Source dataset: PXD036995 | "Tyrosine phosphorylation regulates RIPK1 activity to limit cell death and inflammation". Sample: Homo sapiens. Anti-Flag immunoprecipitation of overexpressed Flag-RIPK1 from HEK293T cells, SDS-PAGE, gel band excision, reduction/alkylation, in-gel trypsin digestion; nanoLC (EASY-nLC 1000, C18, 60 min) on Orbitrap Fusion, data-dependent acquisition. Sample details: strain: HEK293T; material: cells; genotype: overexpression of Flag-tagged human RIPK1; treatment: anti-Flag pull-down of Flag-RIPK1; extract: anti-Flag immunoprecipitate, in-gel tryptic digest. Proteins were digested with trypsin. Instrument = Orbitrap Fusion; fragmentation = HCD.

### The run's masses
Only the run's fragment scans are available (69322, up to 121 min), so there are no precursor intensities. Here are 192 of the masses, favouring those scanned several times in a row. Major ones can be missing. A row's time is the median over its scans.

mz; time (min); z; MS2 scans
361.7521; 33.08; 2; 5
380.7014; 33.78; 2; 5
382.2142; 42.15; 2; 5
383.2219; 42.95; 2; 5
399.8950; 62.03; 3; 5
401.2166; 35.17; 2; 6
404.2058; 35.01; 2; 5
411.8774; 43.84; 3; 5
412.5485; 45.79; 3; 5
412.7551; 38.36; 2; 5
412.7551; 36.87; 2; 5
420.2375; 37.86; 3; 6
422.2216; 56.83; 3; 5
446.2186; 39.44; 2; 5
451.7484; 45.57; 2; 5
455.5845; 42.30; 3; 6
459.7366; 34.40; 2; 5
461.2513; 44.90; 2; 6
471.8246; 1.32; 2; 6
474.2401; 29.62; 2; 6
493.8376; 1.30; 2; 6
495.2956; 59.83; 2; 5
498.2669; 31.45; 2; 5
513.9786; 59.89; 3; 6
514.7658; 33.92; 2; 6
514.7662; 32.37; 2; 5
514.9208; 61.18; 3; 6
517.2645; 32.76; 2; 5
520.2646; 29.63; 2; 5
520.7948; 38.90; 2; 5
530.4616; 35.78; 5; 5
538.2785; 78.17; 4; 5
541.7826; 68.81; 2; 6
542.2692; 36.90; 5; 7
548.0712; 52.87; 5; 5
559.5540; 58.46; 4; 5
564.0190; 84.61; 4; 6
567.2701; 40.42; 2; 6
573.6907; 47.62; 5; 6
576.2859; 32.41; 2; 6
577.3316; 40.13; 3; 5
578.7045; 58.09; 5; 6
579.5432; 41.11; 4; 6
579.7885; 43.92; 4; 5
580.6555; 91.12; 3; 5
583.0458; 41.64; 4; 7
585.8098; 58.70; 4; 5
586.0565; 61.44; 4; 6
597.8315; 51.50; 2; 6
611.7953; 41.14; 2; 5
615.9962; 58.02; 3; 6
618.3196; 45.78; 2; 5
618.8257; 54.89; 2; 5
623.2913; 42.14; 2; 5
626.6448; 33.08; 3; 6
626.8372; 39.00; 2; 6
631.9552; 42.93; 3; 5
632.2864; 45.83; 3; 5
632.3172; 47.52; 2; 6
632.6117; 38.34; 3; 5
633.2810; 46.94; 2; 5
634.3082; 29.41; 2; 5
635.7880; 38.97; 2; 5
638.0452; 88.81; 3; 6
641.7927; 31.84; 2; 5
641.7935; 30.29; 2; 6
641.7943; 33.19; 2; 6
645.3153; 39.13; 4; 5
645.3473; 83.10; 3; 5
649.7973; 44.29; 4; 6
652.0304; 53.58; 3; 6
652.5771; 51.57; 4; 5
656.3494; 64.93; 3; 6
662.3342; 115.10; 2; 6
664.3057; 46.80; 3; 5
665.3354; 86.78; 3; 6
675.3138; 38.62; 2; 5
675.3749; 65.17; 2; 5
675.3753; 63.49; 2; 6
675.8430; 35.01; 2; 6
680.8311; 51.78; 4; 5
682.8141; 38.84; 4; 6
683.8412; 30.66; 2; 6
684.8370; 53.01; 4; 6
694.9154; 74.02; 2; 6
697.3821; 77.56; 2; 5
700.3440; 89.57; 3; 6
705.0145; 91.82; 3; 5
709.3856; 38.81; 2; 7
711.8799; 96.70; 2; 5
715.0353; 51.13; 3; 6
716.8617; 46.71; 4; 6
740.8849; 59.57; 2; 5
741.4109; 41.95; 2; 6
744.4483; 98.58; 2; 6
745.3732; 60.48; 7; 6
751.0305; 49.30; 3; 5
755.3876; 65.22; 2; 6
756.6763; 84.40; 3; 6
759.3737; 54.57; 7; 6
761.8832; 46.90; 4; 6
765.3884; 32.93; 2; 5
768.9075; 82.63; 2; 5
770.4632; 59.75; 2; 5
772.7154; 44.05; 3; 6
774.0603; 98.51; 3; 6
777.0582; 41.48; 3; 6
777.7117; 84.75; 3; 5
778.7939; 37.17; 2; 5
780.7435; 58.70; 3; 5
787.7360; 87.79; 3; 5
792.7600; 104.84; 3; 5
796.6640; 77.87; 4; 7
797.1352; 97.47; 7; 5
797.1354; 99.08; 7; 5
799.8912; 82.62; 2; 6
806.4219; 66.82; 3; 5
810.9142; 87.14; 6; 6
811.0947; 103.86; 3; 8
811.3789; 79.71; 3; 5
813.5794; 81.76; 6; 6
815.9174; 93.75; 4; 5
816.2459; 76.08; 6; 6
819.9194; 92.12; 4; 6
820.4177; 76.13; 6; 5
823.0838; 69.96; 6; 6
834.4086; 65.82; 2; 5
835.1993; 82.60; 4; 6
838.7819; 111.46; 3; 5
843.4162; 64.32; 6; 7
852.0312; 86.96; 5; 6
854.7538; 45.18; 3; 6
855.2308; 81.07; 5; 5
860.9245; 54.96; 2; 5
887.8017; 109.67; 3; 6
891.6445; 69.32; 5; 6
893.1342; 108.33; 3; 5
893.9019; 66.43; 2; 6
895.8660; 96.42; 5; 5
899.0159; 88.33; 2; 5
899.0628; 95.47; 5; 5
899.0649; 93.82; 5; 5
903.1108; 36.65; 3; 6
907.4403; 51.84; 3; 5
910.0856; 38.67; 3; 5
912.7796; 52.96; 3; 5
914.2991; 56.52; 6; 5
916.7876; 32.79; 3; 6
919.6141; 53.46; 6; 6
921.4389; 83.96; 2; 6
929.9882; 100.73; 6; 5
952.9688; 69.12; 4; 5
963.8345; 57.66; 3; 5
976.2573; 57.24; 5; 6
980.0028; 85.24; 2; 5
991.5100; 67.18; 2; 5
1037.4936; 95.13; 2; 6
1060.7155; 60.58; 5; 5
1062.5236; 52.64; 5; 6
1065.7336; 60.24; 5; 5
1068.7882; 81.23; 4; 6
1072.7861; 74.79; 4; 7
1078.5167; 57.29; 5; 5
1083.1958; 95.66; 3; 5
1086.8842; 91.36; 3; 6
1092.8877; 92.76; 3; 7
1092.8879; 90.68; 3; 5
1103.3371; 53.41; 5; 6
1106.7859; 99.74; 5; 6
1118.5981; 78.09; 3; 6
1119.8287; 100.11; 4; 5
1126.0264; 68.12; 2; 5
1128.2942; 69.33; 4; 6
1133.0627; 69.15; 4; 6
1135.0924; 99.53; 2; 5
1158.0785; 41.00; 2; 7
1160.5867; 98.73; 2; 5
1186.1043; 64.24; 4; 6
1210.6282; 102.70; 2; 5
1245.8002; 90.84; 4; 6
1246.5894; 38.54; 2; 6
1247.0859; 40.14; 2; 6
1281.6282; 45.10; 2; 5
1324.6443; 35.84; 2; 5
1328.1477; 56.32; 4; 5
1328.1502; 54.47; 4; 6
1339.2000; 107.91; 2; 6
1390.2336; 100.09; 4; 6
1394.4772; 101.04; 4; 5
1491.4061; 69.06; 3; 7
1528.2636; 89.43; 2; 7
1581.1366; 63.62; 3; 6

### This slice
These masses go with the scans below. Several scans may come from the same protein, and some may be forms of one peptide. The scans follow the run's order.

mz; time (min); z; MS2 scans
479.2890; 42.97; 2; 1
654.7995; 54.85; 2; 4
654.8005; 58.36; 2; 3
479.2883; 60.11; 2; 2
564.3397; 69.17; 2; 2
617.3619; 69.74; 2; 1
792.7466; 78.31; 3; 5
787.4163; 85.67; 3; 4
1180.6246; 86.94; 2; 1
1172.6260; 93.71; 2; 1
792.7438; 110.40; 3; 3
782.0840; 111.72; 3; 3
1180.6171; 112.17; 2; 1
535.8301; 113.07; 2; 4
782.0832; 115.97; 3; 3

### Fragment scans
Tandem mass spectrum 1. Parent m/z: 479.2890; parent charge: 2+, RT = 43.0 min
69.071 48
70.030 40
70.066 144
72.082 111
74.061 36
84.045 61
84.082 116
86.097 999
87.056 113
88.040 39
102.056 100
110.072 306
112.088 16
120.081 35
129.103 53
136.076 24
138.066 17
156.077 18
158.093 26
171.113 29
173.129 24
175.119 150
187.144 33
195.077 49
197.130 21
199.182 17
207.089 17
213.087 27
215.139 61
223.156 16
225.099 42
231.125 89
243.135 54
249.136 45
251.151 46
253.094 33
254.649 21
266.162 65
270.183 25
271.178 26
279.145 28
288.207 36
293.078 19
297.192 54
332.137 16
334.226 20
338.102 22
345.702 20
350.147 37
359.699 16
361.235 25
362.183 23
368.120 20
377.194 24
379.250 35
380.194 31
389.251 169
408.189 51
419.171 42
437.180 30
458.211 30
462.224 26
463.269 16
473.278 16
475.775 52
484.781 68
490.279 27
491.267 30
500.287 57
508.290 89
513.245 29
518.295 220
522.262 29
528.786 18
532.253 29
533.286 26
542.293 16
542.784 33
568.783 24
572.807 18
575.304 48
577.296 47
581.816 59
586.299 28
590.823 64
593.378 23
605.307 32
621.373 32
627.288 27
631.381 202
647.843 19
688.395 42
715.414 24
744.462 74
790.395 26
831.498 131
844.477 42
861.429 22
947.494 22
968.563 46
Possible sequences:
#1 LGVIIEEGK 0.60
#2 another sequence or form 0.40
Source protein: Receptor-interacting serine/threonine-protein kinase 1 (RIPK1, Q13546), if the peptide is right
Annotated peaks: 462.224 [y4]; 575.304 [y5]; 688.395 [y6]; 844.477 [y8]; 171.113 [b2]; 270.183 [b3]; 129.103 [y1-H2O]; 279.145 [y5-H2O^2+]; 72.082 [V immonium]; 84.045 [E-H2O immonium]; 84.082 [K-NH3 immonium]; 86.097 [L/I immonium]; 102.056 [E immonium]

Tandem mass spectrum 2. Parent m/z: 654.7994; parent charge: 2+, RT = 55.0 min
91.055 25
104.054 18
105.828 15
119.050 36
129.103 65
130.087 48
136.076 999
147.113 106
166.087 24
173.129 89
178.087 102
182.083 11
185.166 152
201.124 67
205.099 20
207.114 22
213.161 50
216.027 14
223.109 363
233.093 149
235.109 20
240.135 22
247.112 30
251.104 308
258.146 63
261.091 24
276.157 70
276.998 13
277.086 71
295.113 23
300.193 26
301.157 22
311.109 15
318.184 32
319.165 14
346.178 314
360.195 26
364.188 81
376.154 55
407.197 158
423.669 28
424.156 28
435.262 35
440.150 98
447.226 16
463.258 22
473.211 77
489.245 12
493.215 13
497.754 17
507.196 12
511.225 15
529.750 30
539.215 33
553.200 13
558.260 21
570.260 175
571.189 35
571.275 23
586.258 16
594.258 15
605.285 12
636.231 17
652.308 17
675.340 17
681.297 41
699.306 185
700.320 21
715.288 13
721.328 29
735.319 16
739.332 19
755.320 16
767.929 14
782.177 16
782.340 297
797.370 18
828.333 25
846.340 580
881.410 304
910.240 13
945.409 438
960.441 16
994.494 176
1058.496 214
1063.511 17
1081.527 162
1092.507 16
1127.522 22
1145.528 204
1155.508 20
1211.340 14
Possible sequences:
#1 YSLVM(+15.99)EYMEK 0.99
Source protein: Receptor-interacting serine/threonine-protein kinase 1 (RIPK1, Q13546)
Annotated peaks: 147.113 [y1]; 276.157 [y2]; 407.197 [y3]; 570.260 [y4]; 699.306 [y5]; 846.340 [y6]; 945.409 [y7]; 473.211 [y7^2+]; 1058.496 [y8]; 529.750 [y8^2+]; 1145.528 [y9]; 251.104 [b2]; 364.188 [b3]; 463.258 [b4]; 739.332 [b6]; 129.103 [y1-H2O]; 130.087 [y1-NH3]; 258.146 [y2-H2O]; 681.297 [y5-H2O]; 782.340 [y6-CH4SO]; 828.333 [y6-H2O]; 881.410 [y7-CH4SO]; 994.494 [y8-CH4SO]; 497.754 [y8-CH4SO^2+]; 1081.527 [y9-CH4SO]; 1127.522 [y9-H2O]; 233.093 [b2-H2O]; 346.178 [b3-H2O]; 675.340 [b6-CH4SO]; 721.328 [b6-H2O]; 223.109 [a2]; 435.262 [a4]; 173.129 [SL-CO internal]; 185.166 [LV-CO internal]; 201.124 [SL internal]; 213.161 [LV internal]; 247.112 [VM(+15.99) internal]; 261.091 [ME internal]; 277.086 [M(+15.99)E internal]; 295.113 [YM internal]; 300.193 [SLV internal]; 360.195 [LVM(+15.99) internal]; 376.154 [VM(+15.99)E internal]; 424.156 [EYM internal]; 440.150 [M(+15.99)EY internal]; 447.226 [SLVM(+15.99) internal]; 539.215 [VM(+15.99)EY internal]; 553.200 [EYME internal]; 571.189 [M(+15.99)EYM internal]; 104.054 [M immonium]; 136.076 [Y immonium]

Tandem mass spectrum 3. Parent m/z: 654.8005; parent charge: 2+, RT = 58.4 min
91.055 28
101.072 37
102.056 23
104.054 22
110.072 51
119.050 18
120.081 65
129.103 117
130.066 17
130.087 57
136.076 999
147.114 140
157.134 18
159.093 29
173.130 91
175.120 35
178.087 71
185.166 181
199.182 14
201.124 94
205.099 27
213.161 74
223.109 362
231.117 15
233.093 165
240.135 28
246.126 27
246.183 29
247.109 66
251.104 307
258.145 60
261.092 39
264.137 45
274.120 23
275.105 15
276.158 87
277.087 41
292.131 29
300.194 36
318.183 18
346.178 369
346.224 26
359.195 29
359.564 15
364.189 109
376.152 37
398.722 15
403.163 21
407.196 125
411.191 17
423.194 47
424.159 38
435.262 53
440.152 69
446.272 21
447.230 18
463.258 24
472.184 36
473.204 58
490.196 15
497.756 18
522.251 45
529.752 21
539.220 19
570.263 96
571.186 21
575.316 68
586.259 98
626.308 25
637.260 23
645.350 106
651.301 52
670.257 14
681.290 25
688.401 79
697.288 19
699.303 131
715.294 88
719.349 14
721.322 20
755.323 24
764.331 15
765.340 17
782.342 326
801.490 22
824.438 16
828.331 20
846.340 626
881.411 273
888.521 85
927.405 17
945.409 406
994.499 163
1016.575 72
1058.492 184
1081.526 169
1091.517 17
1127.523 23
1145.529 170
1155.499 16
Same precursor as scan 2, but 3 min later. The peaks in common include scan 2's y4, y5, y6, y7, y7^2+, y8, y8^2+ and y9.
Possible sequences:
#1 YSLVM(+15.99)EYMEK 0.90
#2 YSLVMEYM(+15.99)EK 0.10
Too few site-determining ions to place the modification firmly.
Source protein: Receptor-interacting serine/threonine-protein kinase 1 (RIPK1, Q13546)
Annotated peaks (first sequence): 147.114 [y1]; 276.158 [y2]; 407.196 [y3]; 570.263 [y4]; 699.303 [y5]; 846.340 [y6]; 945.409 [y7]; 473.204 [y7^2+]; 1058.492 [y8]; 529.752 [y8^2+]; 1145.529 [y9]; 251.104 [b2]; 364.189 [b3]; 463.258 [b4]; 129.103 [y1-H2O]; 130.087 [y1-NH3]; 258.145 [y2-H2O]; 681.290 [y5-H2O]; 782.342 [y6-CH4SO]; 828.331 [y6-H2O]; 881.411 [y7-CH4SO]; 927.405 [y7-H2O]; 994.499 [y8-CH4SO]; 1081.526 [y9-CH4SO]; 1127.523 [y9-H2O]; 233.093 [b2-H2O]; 346.178 [b3-H2O]; 721.322 [b6-H2O]; 223.109 [a2]; 435.262 [a4]; 173.130 [SL-CO internal]; 185.166 [LV-CO internal]; 201.124 [SL internal]; 213.161 [LV internal]; 261.092 [ME internal]; 277.087 [M(+15.99)E internal]; 300.194 [SLV internal]; 440.152 [M(+15.99)EY internal]; 447.230 [SLVM(+15.99) internal]; 539.220 [VM(+15.99)EY internal]; 102.056 [E immonium]; 104.054 [M immonium]; 136.076 [Y immonium]

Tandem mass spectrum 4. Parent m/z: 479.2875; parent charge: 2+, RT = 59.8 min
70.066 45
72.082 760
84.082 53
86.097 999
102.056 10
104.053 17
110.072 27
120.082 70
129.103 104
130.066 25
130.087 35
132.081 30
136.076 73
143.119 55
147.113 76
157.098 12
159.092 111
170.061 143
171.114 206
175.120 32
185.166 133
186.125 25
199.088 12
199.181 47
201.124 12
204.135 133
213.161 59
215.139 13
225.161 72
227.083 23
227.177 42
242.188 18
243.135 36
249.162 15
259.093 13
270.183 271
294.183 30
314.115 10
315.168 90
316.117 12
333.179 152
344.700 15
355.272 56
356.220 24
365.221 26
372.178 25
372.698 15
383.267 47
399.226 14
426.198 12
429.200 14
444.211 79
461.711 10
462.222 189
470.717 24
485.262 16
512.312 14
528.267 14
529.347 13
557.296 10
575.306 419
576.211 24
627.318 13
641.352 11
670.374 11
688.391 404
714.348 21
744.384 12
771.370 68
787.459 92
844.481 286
Possible sequences:
#1 LGVIIEEGK 0.99
Source protein: Receptor-interacting serine/threonine-protein kinase 1 (RIPK1, Q13546)
Annotated peaks: 147.113 [y1]; 204.135 [y2]; 333.179 [y3]; 462.222 [y4]; 575.306 [y5]; 688.391 [y6]; 344.700 [y6^2+]; 787.459 [y7]; 844.481 [y8]; 171.114 [b2]; 270.183 [b3]; 383.267 [b4]; 129.103 [y1-H2O]; 130.087 [y1-NH3]; 186.125 [y2-H2O]; 315.168 [y3-H2O]; 444.211 [y4-H2O]; 557.296 [y5-H2O]; 670.374 [y6-H2O]; 143.119 [a2]; 242.188 [a3]; 355.272 [a4]; 157.098 [GV internal]; 185.166 [VI-CO internal]; 199.181 [II-CO internal]; 213.161 [VI internal]; 215.139 [IE-CO internal]; 227.177 [II internal]; 243.135 [IE internal]; 259.093 [EE internal]; 316.117 [EEG internal]; 356.220 [IIE internal]; 372.178 [IEE internal]; 429.200 [IEEG internal]; 485.262 [IIEE internal]; 72.082 [V immonium]; 84.082 [K-NH3 immonium]; 86.097 [L/I immonium]; 102.056 [E immonium]

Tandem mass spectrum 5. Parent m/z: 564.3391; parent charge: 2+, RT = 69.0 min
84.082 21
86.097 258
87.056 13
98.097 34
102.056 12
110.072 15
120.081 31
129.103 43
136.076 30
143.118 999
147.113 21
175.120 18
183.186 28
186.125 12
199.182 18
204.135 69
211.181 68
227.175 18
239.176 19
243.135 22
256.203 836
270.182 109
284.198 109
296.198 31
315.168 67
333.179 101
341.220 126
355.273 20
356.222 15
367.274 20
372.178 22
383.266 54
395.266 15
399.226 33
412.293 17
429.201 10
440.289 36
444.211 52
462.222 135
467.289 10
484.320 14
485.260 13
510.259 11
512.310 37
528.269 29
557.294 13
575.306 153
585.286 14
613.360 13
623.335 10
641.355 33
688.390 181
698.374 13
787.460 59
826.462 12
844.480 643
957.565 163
Relative to scan 4, this peptide measures about 170.10 Da heavier. Shared peaks include scan 4's y1, y2, y3, y4, y5, y6, y7 and y8. Moved by the same mass: that scan's b2 to 341.220 (b3 here), b3 to 440.289 (b4 here).
Possible sequences:
#1 (+57.02)-LLGVIIEEGK 0.85
#2 another sequence or form 0.15
Source protein: Receptor-interacting serine/threonine-protein kinase 1 (RIPK1, Q13546)
Annotated peaks: 147.113 [y1]; 204.135 [y2]; 333.179 [y3]; 462.222 [y4]; 575.306 [y5]; 688.390 [y6]; 787.460 [y7]; 844.480 [y8]; 957.565 [y9]; 284.198 [b2]; 341.220 [b3]; 440.289 [b4]; 129.103 [y1-H2O]; 186.125 [y2-H2O]; 315.168 [y3-H2O]; 444.211 [y4-H2O]; 557.294 [y5-H2O]; 826.462 [y8-H2O]; 143.118 [a1]; 256.203 [a2]; 412.293 [a4]; 199.182 [II-CO internal]; 227.175 [II internal]; 243.135 [IE internal]; 270.182 [LGV internal]; 356.222 [IIE internal]; 372.178 [IEE internal]; 383.266 [LGVI internal]; 429.201 [IEEG internal]; 485.260 [IIEE internal]; 84.082 [K-NH3 immonium]; 86.097 [L/I immonium]; 102.056 [E immonium]

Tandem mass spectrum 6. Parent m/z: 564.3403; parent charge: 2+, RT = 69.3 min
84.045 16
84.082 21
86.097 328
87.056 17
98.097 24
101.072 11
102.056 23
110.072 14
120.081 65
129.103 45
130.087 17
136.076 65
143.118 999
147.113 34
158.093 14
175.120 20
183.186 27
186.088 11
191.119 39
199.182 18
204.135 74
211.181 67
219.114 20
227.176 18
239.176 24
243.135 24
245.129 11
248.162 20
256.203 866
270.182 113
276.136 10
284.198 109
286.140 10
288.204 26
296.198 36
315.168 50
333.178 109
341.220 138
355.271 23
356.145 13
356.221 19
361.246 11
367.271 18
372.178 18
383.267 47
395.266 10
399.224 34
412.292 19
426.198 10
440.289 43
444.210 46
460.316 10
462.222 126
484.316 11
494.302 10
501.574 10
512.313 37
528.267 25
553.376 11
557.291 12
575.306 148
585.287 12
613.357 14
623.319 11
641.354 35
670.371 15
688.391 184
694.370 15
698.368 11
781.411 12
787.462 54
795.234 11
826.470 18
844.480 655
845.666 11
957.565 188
Same precursor as scan 5 and at about the same time. Recurring here: scan 5's y2, y3, y4, y5, y6, y7, y8 and y9.
Possible sequences:
#1 (+57.02)-LLGVIIEEGK 0.85
#2 another sequence or form 0.15
Source protein: Receptor-interacting serine/threonine-protein kinase 1 (RIPK1, Q13546)
Annotated peaks: 147.113 [y1]; 204.135 [y2]; 333.178 [y3]; 462.222 [y4]; 575.306 [y5]; 688.391 [y6]; 787.462 [y7]; 844.480 [y8]; 957.565 [y9]; 284.198 [b2]; 341.220 [b3]; 440.289 [b4]; 553.376 [b5]; 129.103 [y1-H2O]; 130.087 [y1-NH3]; 315.168 [y3-H2O]; 444.210 [y4-H2O]; 557.291 [y5-H2O]; 826.470 [y8-H2O]; 143.118 [a1]; 256.203 [a2]; 412.292 [a4]; 199.182 [II-CO internal]; 227.176 [II internal]; 243.135 [IE internal]; 270.182 [LGV internal]; 356.221 [IIE internal]; 372.178 [IEE internal]; 383.267 [LGVI internal]; 84.045 [E-H2O immonium]; 84.082 [K-NH3 immonium]; 86.097 [L/I immonium]; 102.056 [E immonium]

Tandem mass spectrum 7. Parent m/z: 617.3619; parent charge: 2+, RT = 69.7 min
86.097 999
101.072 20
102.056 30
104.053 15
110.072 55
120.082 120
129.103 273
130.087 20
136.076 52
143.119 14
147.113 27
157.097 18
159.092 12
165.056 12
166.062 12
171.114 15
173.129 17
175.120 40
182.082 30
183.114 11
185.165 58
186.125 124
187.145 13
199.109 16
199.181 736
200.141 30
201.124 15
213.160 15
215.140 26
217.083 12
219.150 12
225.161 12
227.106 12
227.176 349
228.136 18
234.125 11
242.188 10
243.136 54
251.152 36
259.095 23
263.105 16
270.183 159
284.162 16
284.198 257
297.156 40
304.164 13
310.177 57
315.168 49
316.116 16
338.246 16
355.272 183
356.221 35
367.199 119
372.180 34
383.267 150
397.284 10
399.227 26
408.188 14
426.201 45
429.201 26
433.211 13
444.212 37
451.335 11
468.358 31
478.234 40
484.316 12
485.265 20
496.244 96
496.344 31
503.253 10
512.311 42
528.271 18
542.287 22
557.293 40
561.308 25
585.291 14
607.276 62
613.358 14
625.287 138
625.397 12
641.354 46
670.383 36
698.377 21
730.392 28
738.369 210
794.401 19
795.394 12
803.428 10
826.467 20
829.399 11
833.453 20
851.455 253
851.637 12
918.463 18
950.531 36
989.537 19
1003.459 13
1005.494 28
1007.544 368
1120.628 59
Relative to scan 4, this peptide measures about 276.15 Da heavier. Shifted by that mass: that scan's y4 to 738.369 (y6 here), y5 to 851.455 (y7 here), y8 to 1120.628 (y10 here).
Possible sequences:
#1 LLGVIIEEGKY 0.99
Source protein: Receptor-interacting serine/threonine-protein kinase 1 (RIPK1, Q13546)
Annotated peaks: 182.082 [y1]; 310.177 [y2]; 367.199 [y3]; 496.244 [y4]; 625.287 [y5]; 738.369 [y6]; 851.455 [y7]; 950.531 [y8]; 1007.544 [y9]; 1120.628 [y10]; 227.176 [b2]; 284.198 [b3]; 383.267 [b4]; 478.234 [y4-H2O]; 607.276 [y5-H2O]; 989.537 [y9-H2O]; 199.181 [a2]; 355.272 [a4]; 129.103 [GV-CO internal]; 143.119 [LG-CO internal]; 157.097 [GV internal]; 171.114 [LG internal]; 185.165 [VI-CO internal]; 186.125 [GK internal]; 213.160 [VI internal]; 215.140 [IE-CO internal]; 243.136 [IE internal]; 259.095 [EE internal]; 270.183 [LGV internal]; 297.156 [EGK-H2O internal]; 315.168 [EGK internal]; 316.116 [EEG internal]; 356.221 [IIE internal]; 372.180 [IEE internal]; 429.201 [IEEG internal]; 444.212 [EEGK internal]; 485.265 [IIEE internal]; 86.097 [L/I immonium]; 102.056 [E immonium]; 136.076 [Y immonium]

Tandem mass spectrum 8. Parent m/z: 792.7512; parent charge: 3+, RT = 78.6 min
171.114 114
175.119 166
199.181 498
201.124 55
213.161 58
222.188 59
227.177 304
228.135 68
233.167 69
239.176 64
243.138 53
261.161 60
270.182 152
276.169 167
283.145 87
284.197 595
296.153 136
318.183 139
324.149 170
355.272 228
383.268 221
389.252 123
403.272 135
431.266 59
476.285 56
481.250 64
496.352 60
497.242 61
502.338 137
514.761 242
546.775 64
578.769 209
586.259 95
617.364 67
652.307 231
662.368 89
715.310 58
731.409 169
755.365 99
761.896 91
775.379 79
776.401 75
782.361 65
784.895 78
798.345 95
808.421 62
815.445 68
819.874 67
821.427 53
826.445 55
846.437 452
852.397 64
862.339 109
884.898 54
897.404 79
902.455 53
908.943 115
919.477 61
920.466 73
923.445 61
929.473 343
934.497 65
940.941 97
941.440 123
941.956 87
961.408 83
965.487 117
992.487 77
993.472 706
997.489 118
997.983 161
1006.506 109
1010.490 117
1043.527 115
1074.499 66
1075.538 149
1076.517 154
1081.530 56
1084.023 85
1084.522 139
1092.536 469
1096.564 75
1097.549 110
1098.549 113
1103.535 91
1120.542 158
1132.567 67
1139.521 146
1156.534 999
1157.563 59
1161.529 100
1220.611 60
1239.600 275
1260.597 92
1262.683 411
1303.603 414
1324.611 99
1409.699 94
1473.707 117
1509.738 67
Relative to scan 7, this peptide measures about 1142.52 Da heavier. Recurring here: that scan's b2, b3 and b4. Shifted by that mass: that scan's y1 to 1324.611 (y10 here), y3 to 1509.738 (y12 here).
Possible sequences:
#1 LLGVIIEEGKYSLVM(+15.99)EYM(+15.99)EK 0.90
Source protein: Receptor-interacting serine/threonine-protein kinase 1 (RIPK1, Q13546)
Annotated peaks: 586.259 [y4]; 715.310 [y5]; 862.339 [y6]; 961.408 [y7]; 1074.499 [y8]; 1161.529 [y9]; 1324.611 [y10]; 1509.738 [y12]; 755.365 [y12^2+]; 819.874 [y13^2+]; 940.941 [y15^2+]; 997.489 [y16^2+]; 1075.538 [y18^2+]; 227.177 [b2]; 284.197 [b3]; 383.268 [b4]; 496.352 [b5]; 798.345 [y6-CH4SO]; 897.404 [y7-CH4SO]; 1010.490 [y8-CH4SO]; 1260.597 [y10-CH4SO]; 908.943 [y15-CH4SO^2+]; 965.487 [y16-CH4SO^2+]; 1043.527 [y18-CH4SO^2+]; 199.181 [a2]; 355.272 [a4]; 941.440 [y15^2+ M+1]; 997.983 [y16^2+ M+1]

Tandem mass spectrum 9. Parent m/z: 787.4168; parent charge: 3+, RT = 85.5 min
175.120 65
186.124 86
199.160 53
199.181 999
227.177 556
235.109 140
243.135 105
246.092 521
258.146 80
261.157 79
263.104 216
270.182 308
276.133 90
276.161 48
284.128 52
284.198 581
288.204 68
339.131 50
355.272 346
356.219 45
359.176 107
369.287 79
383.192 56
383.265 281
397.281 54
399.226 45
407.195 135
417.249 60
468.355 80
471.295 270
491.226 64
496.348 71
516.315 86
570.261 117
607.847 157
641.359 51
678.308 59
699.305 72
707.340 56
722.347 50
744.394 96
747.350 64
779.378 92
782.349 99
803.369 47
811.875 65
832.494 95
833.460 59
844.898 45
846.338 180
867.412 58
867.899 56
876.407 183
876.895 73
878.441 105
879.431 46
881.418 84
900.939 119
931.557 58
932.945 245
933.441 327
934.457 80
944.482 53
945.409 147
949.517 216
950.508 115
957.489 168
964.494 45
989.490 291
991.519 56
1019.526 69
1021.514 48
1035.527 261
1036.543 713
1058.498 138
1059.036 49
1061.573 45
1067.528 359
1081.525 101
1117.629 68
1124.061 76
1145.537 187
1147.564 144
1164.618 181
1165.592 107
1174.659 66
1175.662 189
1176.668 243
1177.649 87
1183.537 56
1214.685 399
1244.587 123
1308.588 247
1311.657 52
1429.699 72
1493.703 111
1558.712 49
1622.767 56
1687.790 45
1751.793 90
Against scan 8, this peptide measures about 16.00 Da lighter. Shared peaks include scan 8's b2, b3, b4 and b5. Shifted by that mass: that scan's y4 to 570.261, y5 to 699.305, y6 to 846.338, y7 to 945.409, y8 to 1058.498.
Possible sequences:
#1 LLGVIIEEGKYSLVM(+15.99)EYMEK 0.99
Source protein: Receptor-interacting serine/threonine-protein kinase 1 (RIPK1, Q13546)
Annotated peaks: 407.195 [y3]; 570.261 [y4]; 699.305 [y5]; 846.338 [y6]; 945.409 [y7]; 1058.498 [y8]; 1145.537 [y9]; 1308.588 [y10]; 1493.703 [y12]; 747.350 [y12^2+]; 1622.767 [y13]; 811.875 [y13^2+]; 1751.793 [y14]; 876.407 [y14^2+]; 932.945 [y15^2+]; 989.490 [y16^2+]; 1067.528 [y18^2+]; 1124.061 [y19^2+]; 227.177 [b2]; 284.198 [b3]; 383.265 [b4]; 496.348 [b5]; 258.146 [y2-H2O]; 1081.525 [y9-CH4SO]; 1244.587 [y10-CH4SO]; 1429.699 [y12-CH4SO]; 803.369 [y13-NH3^2+]; 1687.790 [y14-CH4SO]; 867.899 [y14-NH3^2+]; 900.939 [y15-CH4SO^2+]; 957.489 [y16-CH4SO^2+]; 1035.527 [y18-CH4SO^2+]; 199.181 [a2]; 355.272 [a4]; 468.355 [a5]; 270.182 [LGV internal]; 356.219 [IIE internal]; 933.441 [y15^2+ M+1]

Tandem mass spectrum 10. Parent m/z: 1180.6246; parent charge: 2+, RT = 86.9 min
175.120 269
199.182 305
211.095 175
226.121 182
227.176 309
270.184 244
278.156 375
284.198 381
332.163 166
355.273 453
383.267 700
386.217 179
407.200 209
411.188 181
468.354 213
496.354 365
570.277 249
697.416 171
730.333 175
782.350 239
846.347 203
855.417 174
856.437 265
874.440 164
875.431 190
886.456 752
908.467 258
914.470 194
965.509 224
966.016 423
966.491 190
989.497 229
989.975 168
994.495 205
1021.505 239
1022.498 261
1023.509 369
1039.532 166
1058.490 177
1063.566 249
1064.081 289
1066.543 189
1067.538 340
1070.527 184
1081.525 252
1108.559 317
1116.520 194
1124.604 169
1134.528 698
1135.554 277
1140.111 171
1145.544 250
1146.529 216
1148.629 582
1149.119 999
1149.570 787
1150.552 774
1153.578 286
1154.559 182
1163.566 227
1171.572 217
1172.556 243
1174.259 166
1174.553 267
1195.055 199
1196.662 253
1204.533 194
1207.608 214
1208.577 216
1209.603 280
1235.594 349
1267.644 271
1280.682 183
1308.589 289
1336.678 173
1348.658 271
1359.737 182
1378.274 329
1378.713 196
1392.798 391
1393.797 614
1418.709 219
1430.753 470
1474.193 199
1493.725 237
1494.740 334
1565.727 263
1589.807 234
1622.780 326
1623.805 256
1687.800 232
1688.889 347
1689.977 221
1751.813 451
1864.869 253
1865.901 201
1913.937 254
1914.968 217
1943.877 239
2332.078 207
The same neutral mass as scan 9, in a different charge state. The peaks in common include that scan's y8, y9, y10, y12, y13, y14, y16^2+ and y18^2+.
Possible sequences:
#1 LLGVIIEEGKYSLVM(+15.99)EYMEK 0.95
Source protein: Receptor-interacting serine/threonine-protein kinase 1 (RIPK1, Q13546)
Annotated peaks: 407.200 [y3]; 846.347 [y6]; 1058.490 [y8]; 1145.544 [y9]; 1308.589 [y10]; 1493.725 [y12]; 1622.780 [y13]; 1751.813 [y14]; 1864.869 [y15]; 989.497 [y16^2+]; 1067.538 [y18^2+]; 227.176 [b2]; 284.198 [b3]; 383.267 [b4]; 496.354 [b5]; 782.350 [y6-CH4SO]; 994.495 [y8-CH4SO]; 1418.709 [y11-H2O]; 1687.800 [y14-CH4SO]; 199.182 [a2]; 355.273 [a4]; 1148.629 [precursor-CH4SO^2+]; 1494.740 [y12 M+1]

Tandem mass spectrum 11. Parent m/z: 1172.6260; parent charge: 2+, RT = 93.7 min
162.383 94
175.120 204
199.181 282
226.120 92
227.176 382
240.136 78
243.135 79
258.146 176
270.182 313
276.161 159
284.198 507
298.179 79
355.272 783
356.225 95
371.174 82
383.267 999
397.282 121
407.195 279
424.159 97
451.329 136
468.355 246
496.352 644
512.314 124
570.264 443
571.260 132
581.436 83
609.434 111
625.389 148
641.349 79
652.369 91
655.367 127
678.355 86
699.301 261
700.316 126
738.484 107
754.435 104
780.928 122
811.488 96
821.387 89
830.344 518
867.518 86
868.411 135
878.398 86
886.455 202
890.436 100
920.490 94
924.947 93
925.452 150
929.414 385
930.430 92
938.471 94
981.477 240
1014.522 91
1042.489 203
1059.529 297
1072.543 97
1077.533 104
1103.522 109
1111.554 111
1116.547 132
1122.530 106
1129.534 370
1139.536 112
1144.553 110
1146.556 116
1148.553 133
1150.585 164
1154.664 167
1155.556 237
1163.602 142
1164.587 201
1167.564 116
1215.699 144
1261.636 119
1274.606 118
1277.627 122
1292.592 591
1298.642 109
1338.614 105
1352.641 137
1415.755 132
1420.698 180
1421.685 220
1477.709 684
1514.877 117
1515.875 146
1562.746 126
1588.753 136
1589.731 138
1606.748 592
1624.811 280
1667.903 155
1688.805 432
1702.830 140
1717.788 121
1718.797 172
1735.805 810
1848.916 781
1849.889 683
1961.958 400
Relative to scan 9, this peptide measures about 15.99 Da lighter. Recurring here: that scan's b2, b3, b4, b5, y3, y4 and y5. Moved by the same mass: that scan's y6 to 830.344, y7 to 929.414, y8 to 1042.489, y9 to 1129.534, y10 to 1292.592.
Possible sequences:
#1 LLGVIIEEGKYSLVMEYMEK 0.99
Source protein: Receptor-interacting serine/threonine-protein kinase 1 (RIPK1, Q13546)
Annotated peaks: 407.195 [y3]; 570.264 [y4]; 699.301 [y5]; 830.344 [y6]; 929.414 [y7]; 1042.489 [y8]; 1129.534 [y9]; 1292.592 [y10]; 1420.698 [y11]; 1477.709 [y12]; 1606.748 [y13]; 1735.805 [y14]; 868.411 [y14^2+]; 924.947 [y15^2+]; 1961.958 [y16]; 981.477 [y16^2+]; 1059.529 [y18^2+]; 227.176 [b2]; 284.198 [b3]; 383.267 [b4]; 496.352 [b5]; 609.434 [b6]; 738.484 [b7]; 867.518 [b8]; 1215.699 [b11]; 1514.877 [b14]; 258.146 [y2-H2O]; 1588.753 [y13-H2O]; 1589.731 [y13-NH3]; 1717.788 [y14-H2O]; 1718.797 [y14-NH3]; 199.181 [a2]; 355.272 [a4]; 468.355 [a5]; 581.436 [a6]; 1163.602 [precursor-H2O^2+]; 243.135 [IE internal]; 270.182 [LGV internal]; 925.452 [y15^2+ M+1]; 1515.875 [b14 M+1]

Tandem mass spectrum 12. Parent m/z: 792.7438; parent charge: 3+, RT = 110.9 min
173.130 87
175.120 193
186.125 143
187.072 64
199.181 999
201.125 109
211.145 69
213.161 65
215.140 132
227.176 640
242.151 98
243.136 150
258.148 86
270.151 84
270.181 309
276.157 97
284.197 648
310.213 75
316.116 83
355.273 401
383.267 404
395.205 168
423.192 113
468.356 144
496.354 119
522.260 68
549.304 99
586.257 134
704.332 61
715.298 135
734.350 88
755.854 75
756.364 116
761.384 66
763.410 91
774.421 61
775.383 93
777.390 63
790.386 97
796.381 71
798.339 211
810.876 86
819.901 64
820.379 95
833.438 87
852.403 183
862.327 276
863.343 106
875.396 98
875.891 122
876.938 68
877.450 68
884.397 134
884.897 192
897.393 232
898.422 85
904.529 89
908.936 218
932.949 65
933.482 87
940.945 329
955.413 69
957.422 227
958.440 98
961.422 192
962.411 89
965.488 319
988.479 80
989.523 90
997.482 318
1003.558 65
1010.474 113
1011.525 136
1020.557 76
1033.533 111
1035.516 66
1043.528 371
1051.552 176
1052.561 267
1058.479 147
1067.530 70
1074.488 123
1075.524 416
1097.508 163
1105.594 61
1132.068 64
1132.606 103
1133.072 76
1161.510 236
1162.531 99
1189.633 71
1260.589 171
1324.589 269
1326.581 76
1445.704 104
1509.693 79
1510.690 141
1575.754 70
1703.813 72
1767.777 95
The same precursor as scan 8, but 32 min later. Recurring here: scan 8's y5, y6, y8, y9, y10, y15^2+, y16^2+ and y18^2+.
Possible sequences:
#1 LLGVIIEEGKYSLVM(+15.99)EYM(+15.99)EK 0.99
Source protein: Receptor-interacting serine/threonine-protein kinase 1 (RIPK1, Q13546)
Annotated peaks: 276.157 [y2]; 423.192 [y3]; 586.257 [y4]; 715.298 [y5]; 862.327 [y6]; 1074.488 [y8]; 1161.510 [y9]; 1324.589 [y10]; 1509.693 [y12]; 1767.777 [y14]; 884.397 [y14^2+]; 940.945 [y15^2+]; 997.482 [y16^2+]; 1075.524 [y18^2+]; 1132.068 [y19^2+]; 227.176 [b2]; 284.197 [b3]; 383.267 [b4]; 496.354 [b5]; 258.148 [y2-H2O]; 522.260 [y4-CH4SO]; 798.339 [y6-CH4SO]; 1260.589 [y10-CH4SO]; 1445.704 [y12-CH4SO]; 810.876 [y13-H2O^2+]; 852.403 [y14-CH4SO^2+]; 875.396 [y14-H2O^2+]; 875.891 [y14-NH3^2+]; 908.936 [y15-CH4SO^2+]; 965.488 [y16-CH4SO^2+]; 988.479 [y16-H2O^2+]; 1043.528 [y18-CH4SO^2+]; 199.181 [a2]; 355.273 [a4]; 468.356 [a5]; 270.181 [LGV internal]; 316.116 [EEG internal]; 884.897 [y14^2+ M+1]; 1510.690 [y12 M+1]

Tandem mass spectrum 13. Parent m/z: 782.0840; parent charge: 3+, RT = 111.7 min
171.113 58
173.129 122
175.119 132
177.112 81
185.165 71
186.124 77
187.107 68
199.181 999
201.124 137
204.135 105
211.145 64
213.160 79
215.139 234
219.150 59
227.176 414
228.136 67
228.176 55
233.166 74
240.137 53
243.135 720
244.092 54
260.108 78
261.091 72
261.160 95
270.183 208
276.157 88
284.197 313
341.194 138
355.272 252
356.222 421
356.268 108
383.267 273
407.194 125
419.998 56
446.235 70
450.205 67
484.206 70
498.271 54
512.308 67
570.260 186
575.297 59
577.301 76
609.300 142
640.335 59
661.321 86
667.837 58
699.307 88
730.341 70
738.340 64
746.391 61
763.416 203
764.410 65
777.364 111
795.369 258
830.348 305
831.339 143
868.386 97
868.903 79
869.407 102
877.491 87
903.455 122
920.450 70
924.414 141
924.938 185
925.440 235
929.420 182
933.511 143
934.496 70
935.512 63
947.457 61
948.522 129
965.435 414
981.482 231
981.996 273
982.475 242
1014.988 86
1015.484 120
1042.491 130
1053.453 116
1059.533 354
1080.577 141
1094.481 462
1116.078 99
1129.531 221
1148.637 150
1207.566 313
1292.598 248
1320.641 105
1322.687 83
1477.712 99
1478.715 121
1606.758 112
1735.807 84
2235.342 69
The same neutral mass as scan 11, in a different charge state, but 18 min later. Recurring here: that scan's y9, y10, y12, y13, y14, y15^2+, y16^2+ and y18^2+.
Possible sequences:
#1 LLGVIIEEGKYSLVMEYMEK 0.99
Source protein: Receptor-interacting serine/threonine-protein kinase 1 (RIPK1, Q13546)
Annotated peaks: 276.157 [y2]; 407.194 [y3]; 570.260 [y4]; 699.307 [y5]; 830.348 [y6]; 929.420 [y7]; 1042.491 [y8]; 1129.531 [y9]; 1292.598 [y10]; 1477.712 [y12]; 1606.758 [y13]; 1735.807 [y14]; 924.938 [y15^2+]; 981.482 [y16^2+]; 1059.533 [y18^2+]; 1116.078 [y19^2+]; 227.176 [b2]; 284.197 [b3]; 383.267 [b4]; 730.341 [y12-H2O^2+]; 795.369 [y13-NH3^2+]; 199.181 [a2]; 355.272 [a4]; 270.183 [LGV internal]; 356.222 [IIE internal]; 925.440 [y15^2+ M+1]; 1478.715 [y12 M+1]

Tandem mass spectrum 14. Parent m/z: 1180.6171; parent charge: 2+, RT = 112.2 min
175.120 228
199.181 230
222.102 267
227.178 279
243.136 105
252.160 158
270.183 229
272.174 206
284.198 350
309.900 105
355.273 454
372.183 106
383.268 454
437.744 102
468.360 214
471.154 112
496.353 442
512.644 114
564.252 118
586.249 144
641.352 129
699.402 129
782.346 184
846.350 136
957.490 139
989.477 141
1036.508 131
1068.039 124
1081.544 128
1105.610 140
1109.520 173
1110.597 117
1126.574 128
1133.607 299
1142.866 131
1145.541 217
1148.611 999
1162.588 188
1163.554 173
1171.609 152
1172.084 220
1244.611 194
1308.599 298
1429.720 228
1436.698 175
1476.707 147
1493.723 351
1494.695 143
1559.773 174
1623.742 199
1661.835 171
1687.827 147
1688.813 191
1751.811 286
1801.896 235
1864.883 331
Same neutral mass as scan 9, at another charge, but 27 min later. A modification may sit on another residue here, which would move the fragments between the two sites. Shared peaks include that scan's b4, b5, y6, y9, y10, y12, y14 and y16^2+.
Possible sequences:
#1 LLGVIIEEGKYSLVMEYM(+15.99)EK 0.90
#2 LLGVIIEEGKYSLVM(+15.99)EYMEK 0.10
Too few site-determining ions to place the modification firmly.
Source protein: Receptor-interacting serine/threonine-protein kinase 1 (RIPK1, Q13546)
Annotated peaks (first sequence): 586.249 [y4]; 846.350 [y6]; 1145.541 [y9]; 1308.599 [y10]; 1436.698 [y11]; 1493.723 [y12]; 1751.811 [y14]; 1864.883 [y15]; 989.477 [y16^2+]; 227.178 [b2]; 284.198 [b3]; 383.268 [b4]; 496.353 [b5]; 782.346 [y6-CH4SO]; 1429.720 [y12-CH4SO]; 1476.707 [y12-NH3]; 957.490 [y16-CH4SO^2+]; 699.402 [b13-H2O^2+]; 199.181 [a2]; 355.273 [a4]; 468.360 [a5]; 1171.609 [precursor-H2O^2+]; 1172.084 [precursor-NH3^2+]; 270.183 [LGV internal]; 372.183 [IEE internal]

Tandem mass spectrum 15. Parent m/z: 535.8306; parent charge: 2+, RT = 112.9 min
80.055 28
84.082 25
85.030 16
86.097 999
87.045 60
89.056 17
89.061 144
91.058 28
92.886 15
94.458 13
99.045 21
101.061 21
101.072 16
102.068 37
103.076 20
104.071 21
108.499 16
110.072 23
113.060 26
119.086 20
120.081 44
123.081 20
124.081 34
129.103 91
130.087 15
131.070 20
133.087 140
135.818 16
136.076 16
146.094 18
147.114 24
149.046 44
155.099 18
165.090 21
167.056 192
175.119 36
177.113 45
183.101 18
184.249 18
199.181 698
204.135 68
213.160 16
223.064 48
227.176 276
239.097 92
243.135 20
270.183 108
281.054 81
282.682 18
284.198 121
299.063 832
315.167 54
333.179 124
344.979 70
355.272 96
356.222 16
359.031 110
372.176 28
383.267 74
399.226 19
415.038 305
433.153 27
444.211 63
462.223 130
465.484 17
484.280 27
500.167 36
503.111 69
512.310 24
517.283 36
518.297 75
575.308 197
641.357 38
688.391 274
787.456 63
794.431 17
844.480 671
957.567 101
Relative to scan 5, the neutral mass is about 57.02 Da lighter. Recurring here: that scan's y2, y3, y4, y5, y6, y7, y8 and y9. Shifted by that mass: that scan's b2 to 227.176, b3 to 284.198, b4 to 383.267.
Possible sequences:
#1 LLGVIIEEGK 0.99
Source protein: Receptor-interacting serine/threonine-protein kinase 1 (RIPK1, Q13546)
Annotated peaks: 147.114 [y1]; 204.135 [y2]; 333.179 [y3]; 462.223 [y4]; 575.308 [y5]; 688.391 [y6]; 787.456 [y7]; 844.480 [y8]; 957.567 [y9]; 227.176 [b2]; 284.198 [b3]; 383.267 [b4]; 129.103 [y1-H2O]; 130.087 [y1-NH3]; 315.167 [y3-H2O]; 444.211 [y4-H2O]; 199.181 [a2]; 355.272 [a4]; 213.160 [VI internal]; 243.135 [IE internal]; 270.183 [LGV internal]; 356.222 [IIE internal]; 372.176 [IEE internal]; 84.082 [K-NH3 immonium]; 86.097 [L/I immonium]

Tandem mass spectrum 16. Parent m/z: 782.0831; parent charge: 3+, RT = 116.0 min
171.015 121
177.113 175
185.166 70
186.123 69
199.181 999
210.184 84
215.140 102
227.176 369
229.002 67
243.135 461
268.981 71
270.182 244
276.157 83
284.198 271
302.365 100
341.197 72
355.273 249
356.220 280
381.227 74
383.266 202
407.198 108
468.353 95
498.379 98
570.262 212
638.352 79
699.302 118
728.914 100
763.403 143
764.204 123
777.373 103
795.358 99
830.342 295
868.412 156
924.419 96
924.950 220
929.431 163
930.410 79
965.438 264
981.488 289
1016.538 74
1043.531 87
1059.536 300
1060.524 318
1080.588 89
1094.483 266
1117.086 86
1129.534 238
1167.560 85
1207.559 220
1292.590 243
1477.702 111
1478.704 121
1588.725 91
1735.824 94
Same precursor as scan 13, but 4 min later. Recurring here: scan 13's y6, y9, y10, y12, y14, y15^2+, y16^2+ and y18^2+.
Possible sequences:
#1 LLGVIIEEGKYSLVMEYMEK 0.99
Source protein: Receptor-interacting serine/threonine-protein kinase 1 (RIPK1, Q13546)
Annotated peaks: 276.157 [y2]; 407.198 [y3]; 570.262 [y4]; 699.302 [y5]; 830.342 [y6]; 1129.534 [y9]; 1292.590 [y10]; 1477.702 [y12]; 1735.824 [y14]; 868.412 [y14^2+]; 924.950 [y15^2+]; 981.488 [y16^2+]; 1059.536 [y18^2+]; 227.176 [b2]; 284.198 [b3]; 383.266 [b4]; 1588.725 [y13-H2O]; 795.358 [y13-NH3^2+]; 199.181 [a2]; 355.273 [a4]; 186.123 [GK internal]; 215.140 [IE-CO internal]; 243.135 [IE internal]; 270.182 [LGV internal]; 356.220 [IIE internal]; 1478.704 [y12 M+1]

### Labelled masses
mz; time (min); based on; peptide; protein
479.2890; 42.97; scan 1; LGVIIEEGK (uncertain); RIPK1, if the peptide is right
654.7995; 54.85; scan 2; YSLVM(+15.99)EYMEK; RIPK1
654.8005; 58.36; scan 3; YSLVM(+15.99)EYMEK (site uncertain); RIPK1
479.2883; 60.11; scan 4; LGVIIEEGK; RIPK1
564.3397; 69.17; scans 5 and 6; (+57.02)-LLGVIIEEGK; RIPK1
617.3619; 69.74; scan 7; LLGVIIEEGKY; RIPK1
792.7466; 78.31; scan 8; LLGVIIEEGKYSLVM(+15.99)EYM(+15.99)EK; RIPK1
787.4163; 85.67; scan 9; LLGVIIEEGKYSLVM(+15.99)EYMEK; RIPK1
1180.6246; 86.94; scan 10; LLGVIIEEGKYSLVM(+15.99)EYMEK; RIPK1
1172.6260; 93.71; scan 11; LLGVIIEEGKYSLVMEYMEK; RIPK1
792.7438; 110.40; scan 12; LLGVIIEEGKYSLVM(+15.99)EYM(+15.99)EK; RIPK1
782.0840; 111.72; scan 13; LLGVIIEEGKYSLVMEYMEK; RIPK1
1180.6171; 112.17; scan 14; LLGVIIEEGKYSLVMEYM(+15.99)EK (site uncertain); RIPK1
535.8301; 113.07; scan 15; LLGVIIEEGK; RIPK1
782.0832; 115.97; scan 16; LLGVIIEEGKYSLVMEYMEK; RIPK1

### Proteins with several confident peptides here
- Scans 2, 3, 4, 5, 6, 7, 8, 9, 10, 11, 12, 13, 14, 15 and 16: 5 peptides of Receptor-interacting serine/threonine-protein kinase 1 (RIPK1, Q13546). These scans cover residues 78-97 of its 671 residues. Scan 1 may belong here too.